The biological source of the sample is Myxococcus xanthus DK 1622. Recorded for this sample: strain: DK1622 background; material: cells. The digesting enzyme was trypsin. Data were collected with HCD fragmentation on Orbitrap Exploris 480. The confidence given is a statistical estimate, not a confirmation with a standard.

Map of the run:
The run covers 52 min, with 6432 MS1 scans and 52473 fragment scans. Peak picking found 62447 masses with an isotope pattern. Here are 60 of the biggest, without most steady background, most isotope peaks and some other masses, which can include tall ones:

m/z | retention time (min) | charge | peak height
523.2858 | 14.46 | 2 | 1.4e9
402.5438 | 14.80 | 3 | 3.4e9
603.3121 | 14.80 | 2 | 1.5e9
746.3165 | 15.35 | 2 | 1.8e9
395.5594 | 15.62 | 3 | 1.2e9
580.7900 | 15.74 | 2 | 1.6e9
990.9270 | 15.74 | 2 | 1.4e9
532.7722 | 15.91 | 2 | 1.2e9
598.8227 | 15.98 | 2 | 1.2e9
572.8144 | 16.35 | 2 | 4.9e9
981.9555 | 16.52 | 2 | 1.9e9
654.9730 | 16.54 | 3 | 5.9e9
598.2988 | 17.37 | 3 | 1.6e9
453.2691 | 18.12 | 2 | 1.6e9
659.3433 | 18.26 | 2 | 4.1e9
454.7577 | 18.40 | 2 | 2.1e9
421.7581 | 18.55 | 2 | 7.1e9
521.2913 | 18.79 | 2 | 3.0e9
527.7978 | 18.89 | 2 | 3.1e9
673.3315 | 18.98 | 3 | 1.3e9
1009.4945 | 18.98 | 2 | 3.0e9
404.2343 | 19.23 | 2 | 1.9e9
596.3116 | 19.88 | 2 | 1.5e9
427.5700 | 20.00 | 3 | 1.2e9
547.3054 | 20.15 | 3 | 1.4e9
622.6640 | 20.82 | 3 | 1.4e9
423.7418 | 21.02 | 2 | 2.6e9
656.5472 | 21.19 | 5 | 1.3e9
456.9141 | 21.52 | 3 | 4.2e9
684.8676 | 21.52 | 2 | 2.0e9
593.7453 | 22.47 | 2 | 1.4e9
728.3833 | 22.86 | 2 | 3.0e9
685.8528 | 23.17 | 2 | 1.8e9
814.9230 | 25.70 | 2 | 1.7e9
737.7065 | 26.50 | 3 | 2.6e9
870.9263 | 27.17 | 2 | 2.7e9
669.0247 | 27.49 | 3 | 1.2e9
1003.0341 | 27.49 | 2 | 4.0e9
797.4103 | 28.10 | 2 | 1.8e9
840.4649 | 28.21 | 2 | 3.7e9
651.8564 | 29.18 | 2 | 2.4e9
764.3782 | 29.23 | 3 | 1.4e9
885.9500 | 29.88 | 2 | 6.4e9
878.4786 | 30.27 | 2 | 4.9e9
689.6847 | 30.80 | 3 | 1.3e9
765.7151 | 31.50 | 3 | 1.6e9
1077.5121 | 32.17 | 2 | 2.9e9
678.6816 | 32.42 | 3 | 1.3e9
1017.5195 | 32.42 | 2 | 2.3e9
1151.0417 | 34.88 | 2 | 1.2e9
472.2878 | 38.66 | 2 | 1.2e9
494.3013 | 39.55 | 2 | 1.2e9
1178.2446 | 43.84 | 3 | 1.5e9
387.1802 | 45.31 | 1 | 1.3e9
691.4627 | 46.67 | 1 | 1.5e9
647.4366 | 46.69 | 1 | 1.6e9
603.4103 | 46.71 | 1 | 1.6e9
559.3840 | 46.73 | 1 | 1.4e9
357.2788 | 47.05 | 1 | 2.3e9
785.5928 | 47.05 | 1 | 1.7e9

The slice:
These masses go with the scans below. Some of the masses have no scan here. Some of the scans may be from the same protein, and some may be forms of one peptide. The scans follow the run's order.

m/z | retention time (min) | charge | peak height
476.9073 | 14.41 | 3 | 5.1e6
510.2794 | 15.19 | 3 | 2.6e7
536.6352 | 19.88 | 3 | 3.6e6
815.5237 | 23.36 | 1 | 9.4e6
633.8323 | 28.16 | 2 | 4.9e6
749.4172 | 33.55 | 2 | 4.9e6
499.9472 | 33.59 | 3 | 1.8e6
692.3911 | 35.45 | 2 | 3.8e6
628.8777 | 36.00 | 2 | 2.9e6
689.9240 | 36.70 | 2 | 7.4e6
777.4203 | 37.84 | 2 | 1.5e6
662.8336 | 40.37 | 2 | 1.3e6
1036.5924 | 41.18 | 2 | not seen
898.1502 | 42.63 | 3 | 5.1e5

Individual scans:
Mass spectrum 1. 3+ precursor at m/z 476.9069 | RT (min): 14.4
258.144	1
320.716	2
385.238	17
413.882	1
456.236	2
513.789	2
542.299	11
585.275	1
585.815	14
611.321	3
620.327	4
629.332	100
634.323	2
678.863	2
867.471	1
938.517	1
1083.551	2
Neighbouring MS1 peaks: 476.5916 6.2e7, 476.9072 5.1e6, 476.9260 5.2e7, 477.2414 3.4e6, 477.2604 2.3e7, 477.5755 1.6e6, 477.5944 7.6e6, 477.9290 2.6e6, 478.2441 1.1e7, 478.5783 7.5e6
Peptide call: NTSEVLTVEGSHR, tentative, 60%; or other, tentative, 40%
From: Imidazolonepropionase (hutI, Q1D4A5), if the peptide is right
Assigned peaks: {"456.236": "y4+", "585.275": "y5+"}

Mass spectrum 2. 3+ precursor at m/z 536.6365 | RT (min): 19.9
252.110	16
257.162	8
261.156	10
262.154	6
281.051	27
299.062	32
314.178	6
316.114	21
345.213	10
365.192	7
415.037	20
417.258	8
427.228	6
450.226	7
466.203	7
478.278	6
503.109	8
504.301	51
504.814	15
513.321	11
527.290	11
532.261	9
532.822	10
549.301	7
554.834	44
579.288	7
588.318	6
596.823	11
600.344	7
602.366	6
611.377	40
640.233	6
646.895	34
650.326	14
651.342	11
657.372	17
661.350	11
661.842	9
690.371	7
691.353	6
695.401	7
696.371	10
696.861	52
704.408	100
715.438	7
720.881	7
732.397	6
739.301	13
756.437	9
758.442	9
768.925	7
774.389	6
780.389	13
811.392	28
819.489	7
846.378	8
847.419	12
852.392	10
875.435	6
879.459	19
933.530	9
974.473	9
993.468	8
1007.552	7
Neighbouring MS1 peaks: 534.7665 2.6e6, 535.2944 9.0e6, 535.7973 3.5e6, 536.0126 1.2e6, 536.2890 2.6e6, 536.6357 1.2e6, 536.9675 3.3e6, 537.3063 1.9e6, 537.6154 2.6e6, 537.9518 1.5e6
Peptide call: AEDALTPRPGAVVGVR, fairly confident, 90%
From: Imidazolonepropionase (hutI, Q1D4A5)
Assigned peaks: {"257.162": "y2-NH3+", "316.114": "b3+", "554.834": "y11++", "602.366": "y12-H2O++", "611.377": "y12++", "646.895": "y13++", "695.401": "y14-H2O++", "704.408": "y14++", "768.925": "y15++"}
Another precursor seems to contribute: GGHDVIALDDLSGGKR [z=3] - b3+ 252.110, y4+ 417.258, b5+ 466.203, b6+ 579.288, b7+ 650.326, y7+ 732.397, b10+ 993.468

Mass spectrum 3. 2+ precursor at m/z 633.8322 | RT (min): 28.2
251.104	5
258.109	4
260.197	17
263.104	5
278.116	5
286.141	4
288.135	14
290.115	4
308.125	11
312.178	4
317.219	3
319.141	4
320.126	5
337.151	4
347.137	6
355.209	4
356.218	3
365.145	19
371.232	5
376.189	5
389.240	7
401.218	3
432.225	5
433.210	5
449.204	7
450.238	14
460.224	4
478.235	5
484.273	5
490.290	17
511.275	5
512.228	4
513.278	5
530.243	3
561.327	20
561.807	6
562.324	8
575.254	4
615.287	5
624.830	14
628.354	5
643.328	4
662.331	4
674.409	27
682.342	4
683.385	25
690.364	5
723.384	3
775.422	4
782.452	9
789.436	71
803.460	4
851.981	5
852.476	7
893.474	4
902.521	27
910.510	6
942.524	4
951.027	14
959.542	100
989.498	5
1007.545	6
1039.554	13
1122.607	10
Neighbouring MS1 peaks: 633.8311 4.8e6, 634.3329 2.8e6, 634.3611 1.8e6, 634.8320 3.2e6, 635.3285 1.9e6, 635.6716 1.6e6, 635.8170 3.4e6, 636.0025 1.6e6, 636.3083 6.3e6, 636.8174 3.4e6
Peptide call: SGYGLDLATELK, confident, 99%
From: Imidazolonepropionase (hutI, Q1D4A5)
Assigned peaks: {"260.197": "y2+", "278.116": "GYG internal", "286.141": "GLD internal", "290.115": "b3-H2O+", "308.125": "b3+", "337.151": "a4+", "347.137": "b4-H2O+", "365.145": "b4+", "371.232": "y3-H2O+", "389.240": "y3+", "449.204": "YGLD internal", "450.238": "a5+", "460.224": "b5-H2O+", "478.235": "b5+", "490.290": "y4+", "561.327": "y5+", "561.807": "y10++", "624.830": "p-H2O++", "674.409": "y6+", "789.436": "y7+", "902.521": "y8+", "942.524": "y9-NH3+", "959.542": "y9+", "1122.607": "y10+"}

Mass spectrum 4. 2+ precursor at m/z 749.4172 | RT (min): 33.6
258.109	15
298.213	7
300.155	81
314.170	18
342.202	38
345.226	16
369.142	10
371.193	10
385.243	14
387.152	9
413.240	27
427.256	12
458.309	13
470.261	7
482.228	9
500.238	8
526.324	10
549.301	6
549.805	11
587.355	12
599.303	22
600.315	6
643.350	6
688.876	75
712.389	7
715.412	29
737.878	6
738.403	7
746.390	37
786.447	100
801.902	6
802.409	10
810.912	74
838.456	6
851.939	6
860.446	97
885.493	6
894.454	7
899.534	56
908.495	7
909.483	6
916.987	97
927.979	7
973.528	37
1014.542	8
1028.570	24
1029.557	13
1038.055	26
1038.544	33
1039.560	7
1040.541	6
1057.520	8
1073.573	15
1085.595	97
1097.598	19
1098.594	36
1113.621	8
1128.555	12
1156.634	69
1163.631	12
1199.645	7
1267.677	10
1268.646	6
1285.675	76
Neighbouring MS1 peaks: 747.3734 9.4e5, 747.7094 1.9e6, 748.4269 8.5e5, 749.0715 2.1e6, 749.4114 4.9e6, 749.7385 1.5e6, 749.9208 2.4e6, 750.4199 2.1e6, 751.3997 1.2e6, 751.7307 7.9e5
Peptide call: LVEAGEIAQELIGR, confident, 99%
From: Hydroxymethylglutaryl-CoA lyase (MXAN_3753, Q1D5Y8)
Assigned peaks: {"258.109": "QE internal", "300.155": "VEA internal", "314.170": "EIA internal", "342.202": "b3+", "345.226": "y3+", "371.193": "QEL internal", "385.243": "a4+", "387.152": "EAGE internal", "413.240": "b4+", "458.309": "y4+", "470.261": "b5+", "587.355": "y5+", "599.303": "b6+", "643.350": "y12++", "712.389": "b7+", "715.412": "y6+", "786.447": "y7+", "894.454": "b9-NH3+", "899.534": "y8+", "1028.570": "y9+", "1085.595": "y10+", "1156.634": "y11+", "1267.677": "y12-H2O+", "1268.646": "y12-NH3+", "1285.675": "y12+"}

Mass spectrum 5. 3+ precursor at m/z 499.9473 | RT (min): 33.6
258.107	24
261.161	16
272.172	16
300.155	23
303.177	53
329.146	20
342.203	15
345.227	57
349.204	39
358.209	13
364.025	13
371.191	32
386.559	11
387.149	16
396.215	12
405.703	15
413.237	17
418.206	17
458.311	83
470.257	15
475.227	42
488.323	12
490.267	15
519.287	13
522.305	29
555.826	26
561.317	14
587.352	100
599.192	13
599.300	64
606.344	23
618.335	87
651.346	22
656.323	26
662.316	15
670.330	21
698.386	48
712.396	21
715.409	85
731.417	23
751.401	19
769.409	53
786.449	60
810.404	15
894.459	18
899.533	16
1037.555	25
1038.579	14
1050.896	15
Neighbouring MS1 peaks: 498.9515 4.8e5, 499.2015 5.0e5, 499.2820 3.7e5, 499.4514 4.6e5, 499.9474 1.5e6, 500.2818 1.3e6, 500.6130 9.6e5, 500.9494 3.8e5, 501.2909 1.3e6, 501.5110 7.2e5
Same neutral mass as scan 4, at another charge and at about the same time. The peaks in common include scan 4's b6+, b7+, y3+, y4+, y5+, y6+, y7+ and y8+.
Peptide call: LVEAGEIAQELIGR, confident, 99%
From: Hydroxymethylglutaryl-CoA lyase (MXAN_3753, Q1D5Y8)
Assigned peaks: {"258.107": "QE internal", "300.155": "VEA internal", "329.146": "AQE internal", "342.203": "b3+", "345.227": "y3+", "349.204": "y6-H2O++", "358.209": "y6++", "371.191": "QEL internal", "387.149": "EAGE internal", "413.237": "b4+", "458.311": "y4+", "470.257": "b5+", "587.352": "y5+", "599.300": "b6+", "698.386": "y6-NH3+", "712.396": "b7+", "715.409": "y6+", "769.409": "y7-NH3+", "786.449": "y7+", "894.459": "b9-NH3+", "899.533": "y8+"}

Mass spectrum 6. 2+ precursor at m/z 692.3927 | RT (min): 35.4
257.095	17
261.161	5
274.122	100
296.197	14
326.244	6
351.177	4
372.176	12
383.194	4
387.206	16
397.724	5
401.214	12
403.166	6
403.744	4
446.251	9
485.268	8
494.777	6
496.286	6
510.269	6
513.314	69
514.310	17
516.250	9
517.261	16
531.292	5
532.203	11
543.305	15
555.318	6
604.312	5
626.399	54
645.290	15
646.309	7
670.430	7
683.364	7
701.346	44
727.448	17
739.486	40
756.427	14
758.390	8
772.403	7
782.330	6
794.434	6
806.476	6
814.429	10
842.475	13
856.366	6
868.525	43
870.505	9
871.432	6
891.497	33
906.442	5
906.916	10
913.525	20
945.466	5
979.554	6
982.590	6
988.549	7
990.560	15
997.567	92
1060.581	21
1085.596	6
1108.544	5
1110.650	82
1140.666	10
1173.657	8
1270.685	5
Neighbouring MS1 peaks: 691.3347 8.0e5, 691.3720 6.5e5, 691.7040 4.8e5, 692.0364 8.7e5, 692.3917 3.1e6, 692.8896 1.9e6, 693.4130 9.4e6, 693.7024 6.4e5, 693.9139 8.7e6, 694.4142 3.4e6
Peptide call: LC[Carbamidomethyl]IEEILPAVAR, fairly confident, 90%
From: Imidazolonepropionase (hutI, Q1D4A5)
Assigned peaks: {"274.122": "b2+", "372.176": "IEE internal", "387.206": "b3+", "403.166": "C[Carbamidomethyl]IE internal", "496.286": "y5-NH3+", "513.314": "y5+", "516.250": "b4+", "532.203": "C[Carbamidomethyl]IEE internal", "626.399": "y6+", "645.290": "b5+", "739.486": "y7+", "868.525": "y8+", "979.554": "y9-H2O+", "997.567": "y9+", "1110.650": "y10+", "1270.685": "y11+"}
Another precursor seems to contribute: AAPVVLGTAVSYMLPSPDGTK [z=3] - y5+ 517.261, y7+ 701.346, y8+ 814.429, y9+ 945.466

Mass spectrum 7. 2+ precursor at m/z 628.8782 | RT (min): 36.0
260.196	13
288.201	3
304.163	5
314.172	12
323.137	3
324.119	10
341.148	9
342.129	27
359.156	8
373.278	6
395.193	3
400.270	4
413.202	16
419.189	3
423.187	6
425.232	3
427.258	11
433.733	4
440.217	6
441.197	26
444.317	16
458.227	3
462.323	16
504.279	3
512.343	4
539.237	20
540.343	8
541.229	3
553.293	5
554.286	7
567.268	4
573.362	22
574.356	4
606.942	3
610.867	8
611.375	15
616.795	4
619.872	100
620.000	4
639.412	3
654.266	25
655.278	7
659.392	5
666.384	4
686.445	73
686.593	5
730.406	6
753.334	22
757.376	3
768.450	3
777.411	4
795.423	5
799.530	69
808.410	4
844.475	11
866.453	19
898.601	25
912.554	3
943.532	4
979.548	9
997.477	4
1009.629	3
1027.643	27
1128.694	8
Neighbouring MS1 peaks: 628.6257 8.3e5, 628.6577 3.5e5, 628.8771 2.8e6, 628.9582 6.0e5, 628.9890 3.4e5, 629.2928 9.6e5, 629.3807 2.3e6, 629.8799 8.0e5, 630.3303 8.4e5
Peptide call: QTEVILEALLK, tentative, 50%; or QTEVLLEALLK, tentative, 50%
From: Hydroxymethylglutaryl-CoA lyase (MXAN_3753, Q1D5Y8)
Assigned peaks (best match): {"260.196": "y2+", "314.172": "LEA internal", "341.148": "b3-H2O+", "342.129": "b3-NH3+", "359.156": "b3+", "373.278": "y3+", "400.270": "y7++", "427.258": "ILEA internal", "440.217": "b4-H2O+", "441.197": "b4-NH3+", "444.317": "y4+", "458.227": "b4+", "553.293": "b5-H2O+", "554.286": "b5-NH3+", "573.362": "y5+", "619.872": "p-H2O++", "666.384": "b6-H2O+", "686.445": "y6+", "795.423": "b7-H2O+", "799.530": "y7+", "866.453": "b8-H2O+", "898.601": "y8+", "979.548": "b9-H2O+", "1009.629": "y9-H2O+", "1027.643": "y9+", "1128.694": "y10+"}

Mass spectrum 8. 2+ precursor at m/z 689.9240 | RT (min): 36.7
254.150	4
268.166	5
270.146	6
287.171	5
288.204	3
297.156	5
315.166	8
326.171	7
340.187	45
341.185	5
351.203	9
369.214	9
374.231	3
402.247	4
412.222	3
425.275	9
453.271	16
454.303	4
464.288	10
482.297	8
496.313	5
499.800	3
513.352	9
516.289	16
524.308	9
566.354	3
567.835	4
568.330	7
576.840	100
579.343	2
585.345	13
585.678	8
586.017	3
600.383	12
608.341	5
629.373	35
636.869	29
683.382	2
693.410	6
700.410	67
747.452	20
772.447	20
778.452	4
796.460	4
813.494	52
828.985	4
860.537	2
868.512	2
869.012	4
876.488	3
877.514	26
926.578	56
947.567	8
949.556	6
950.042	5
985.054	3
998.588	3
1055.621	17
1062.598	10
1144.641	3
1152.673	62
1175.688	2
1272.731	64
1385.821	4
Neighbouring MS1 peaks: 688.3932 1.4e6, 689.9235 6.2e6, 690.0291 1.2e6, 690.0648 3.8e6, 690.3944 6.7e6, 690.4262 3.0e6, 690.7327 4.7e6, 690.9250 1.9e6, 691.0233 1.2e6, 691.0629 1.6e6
Peptide call: none found
Part of the spectrum fits: VAGSPIGTIPIDSLFSPIRK [z=3] - b4+ 315.166, b5+ 412.222, y4+ 513.352, y5+ 600.383, y6+ 747.452, b9+ 796.460, y7+ 860.537, y8+ 947.567, y9+ 1062.598, y11+ 1272.731, y12+ 1385.821

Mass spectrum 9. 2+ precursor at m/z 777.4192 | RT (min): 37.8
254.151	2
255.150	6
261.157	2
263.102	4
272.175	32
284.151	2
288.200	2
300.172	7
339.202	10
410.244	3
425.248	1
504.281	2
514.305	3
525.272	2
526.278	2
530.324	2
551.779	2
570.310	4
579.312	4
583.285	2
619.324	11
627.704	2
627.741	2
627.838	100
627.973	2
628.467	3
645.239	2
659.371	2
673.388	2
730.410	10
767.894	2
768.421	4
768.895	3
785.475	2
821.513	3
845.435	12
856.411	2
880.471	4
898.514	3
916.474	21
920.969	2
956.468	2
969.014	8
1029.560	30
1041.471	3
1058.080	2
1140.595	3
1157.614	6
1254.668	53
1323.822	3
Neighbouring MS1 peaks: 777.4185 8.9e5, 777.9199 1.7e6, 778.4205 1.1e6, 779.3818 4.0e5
Peptide call: WIPQLADAEELLR, confident, 99%
From: Hydroxymethylglutaryl-CoA lyase (MXAN_3753, Q1D5Y8)
Assigned peaks: {"272.175": "a2+", "288.200": "y2+", "300.172": "b2+", "339.202": "IPQ internal", "530.324": "y4+", "570.310": "y10-H2O++", "579.312": "y10++", "619.324": "y11-NH3++", "627.838": "y11++", "659.371": "y5+", "730.410": "y6+", "768.421": "p-H2O++", "845.435": "y7+", "916.474": "y8+", "1029.560": "y9+", "1140.595": "y10-NH3+", "1157.614": "y10+", "1254.668": "y11+"}

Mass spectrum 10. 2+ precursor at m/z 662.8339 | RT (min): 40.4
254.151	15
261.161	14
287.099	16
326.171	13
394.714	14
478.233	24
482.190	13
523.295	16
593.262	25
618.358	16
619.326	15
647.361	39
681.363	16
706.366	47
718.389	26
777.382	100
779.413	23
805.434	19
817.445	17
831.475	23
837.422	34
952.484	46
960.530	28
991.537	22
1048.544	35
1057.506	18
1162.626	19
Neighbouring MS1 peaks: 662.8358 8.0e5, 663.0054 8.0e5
Peptide call: SGYGLDLETELK, leaning, 70%; or other, doubtful, 30%
From: a variant or close relative of Imidazolonepropionase (hutI, Q1D4A5), if the peptide is right
Assigned peaks: {"478.233": "b5+", "593.262": "b6+", "619.326": "y5+", "960.530": "y8+"}

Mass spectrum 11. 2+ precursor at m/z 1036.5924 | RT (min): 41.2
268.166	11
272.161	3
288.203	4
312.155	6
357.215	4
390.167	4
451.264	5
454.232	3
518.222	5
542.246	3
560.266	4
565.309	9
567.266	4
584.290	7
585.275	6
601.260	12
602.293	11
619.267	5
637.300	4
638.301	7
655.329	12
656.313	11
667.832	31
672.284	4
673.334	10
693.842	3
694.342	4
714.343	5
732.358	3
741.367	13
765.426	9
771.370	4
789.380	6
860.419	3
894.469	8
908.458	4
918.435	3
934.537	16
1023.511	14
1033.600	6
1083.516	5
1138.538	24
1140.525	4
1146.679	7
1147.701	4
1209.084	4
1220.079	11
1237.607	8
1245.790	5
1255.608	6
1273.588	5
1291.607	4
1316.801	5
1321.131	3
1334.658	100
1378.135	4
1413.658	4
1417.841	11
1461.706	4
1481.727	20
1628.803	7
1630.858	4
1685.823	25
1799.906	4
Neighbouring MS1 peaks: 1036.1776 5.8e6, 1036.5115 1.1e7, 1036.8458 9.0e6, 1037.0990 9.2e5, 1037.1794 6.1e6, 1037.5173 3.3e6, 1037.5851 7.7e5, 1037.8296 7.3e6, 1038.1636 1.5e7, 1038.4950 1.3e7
Peptide call: ALADANVTAVLVPTSTLFLR, fairly confident, 90%
From: Imidazolonepropionase (hutI, Q1D4A5)
Assigned peaks: {"288.203": "y2+", "655.329": "b7+", "934.537": "y8+", "1033.600": "y9+", "1146.679": "y10+", "1316.801": "y12+", "1417.841": "y13+"}

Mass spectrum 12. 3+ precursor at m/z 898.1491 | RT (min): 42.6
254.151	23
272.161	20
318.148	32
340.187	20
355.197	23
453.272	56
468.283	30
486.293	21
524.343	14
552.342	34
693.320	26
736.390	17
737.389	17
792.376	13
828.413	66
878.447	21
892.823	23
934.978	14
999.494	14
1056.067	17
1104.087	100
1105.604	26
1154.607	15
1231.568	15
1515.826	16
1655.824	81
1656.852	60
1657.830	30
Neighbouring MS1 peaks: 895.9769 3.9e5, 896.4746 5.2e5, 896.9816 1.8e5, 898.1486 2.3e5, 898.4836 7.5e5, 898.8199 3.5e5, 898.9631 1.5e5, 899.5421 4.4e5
Peptide call: LGTLTPLELVPTLLC[Carbamidomethyl]AHAVPEEYR, fairly confident, 90%
From: Imidazolonepropionase (hutI, Q1D4A5)
Assigned peaks: {"254.151": "b3-H2O+", "272.161": "b3+", "340.187": "PLE internal", "453.272": "PLEL internal", "468.283": "b5-H2O+", "486.293": "b5+", "552.342": "PLELV internal", "693.320": "y5+", "828.413": "y14++", "1104.087": "y19++", "1154.607": "y20++", "1231.568": "y10+", "1655.824": "y14+"}

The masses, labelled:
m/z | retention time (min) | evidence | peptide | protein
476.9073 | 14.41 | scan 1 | NTSEVLTVEGSHR (uncertain) | hutI, if the peptide is right
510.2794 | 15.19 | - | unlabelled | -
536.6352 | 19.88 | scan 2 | AEDALTPRPGAVVGVR | hutI
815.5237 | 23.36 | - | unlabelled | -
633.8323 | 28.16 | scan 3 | SGYGLDLATELK | hutI
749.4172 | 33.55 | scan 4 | LVEAGEIAQELIGR | Hydroxymethylglutaryl-CoA lyase (Q1D5Y8)
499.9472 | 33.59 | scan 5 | LVEAGEIAQELIGR | Hydroxymethylglutaryl-CoA lyase (Q1D5Y8)
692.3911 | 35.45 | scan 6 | LC[Carbamidomethyl]IEEILPAVAR | hutI
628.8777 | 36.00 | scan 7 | QTEVILEALLK (I or L uncertain) | Hydroxymethylglutaryl-CoA lyase (Q1D5Y8)
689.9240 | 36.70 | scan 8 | unlabelled | -
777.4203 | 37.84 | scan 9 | WIPQLADAEELLR | Hydroxymethylglutaryl-CoA lyase (Q1D5Y8)
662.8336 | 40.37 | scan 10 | SGYGLDLETELK (uncertain) | a variant or close relative of hutI, if the peptide is right
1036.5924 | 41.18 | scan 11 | ALADANVTAVLVPTSTLFLR | hutI
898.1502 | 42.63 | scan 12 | LGTLTPLELVPTLLC[Carbamidomethyl]AHAVPEEYR | hutI

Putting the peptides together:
- Scans 2, 3, 6, 11 and 12: 5 peptides of Imidazolonepropionase (hutI, Q1D4A5). These scans cover residues 25-40, 150-161, 169-192, 201-212 and 284-303 of its 421 residues. Scans 1 and 10 may belong here too.
- Scans 4, 5, 7 and 9: 3 peptides of Hydroxymethylglutaryl-CoA lyase (MXAN_3753, Q1D5Y8). These scans cover residues 70-82, 202-212 and 288-301 of its 325 residues.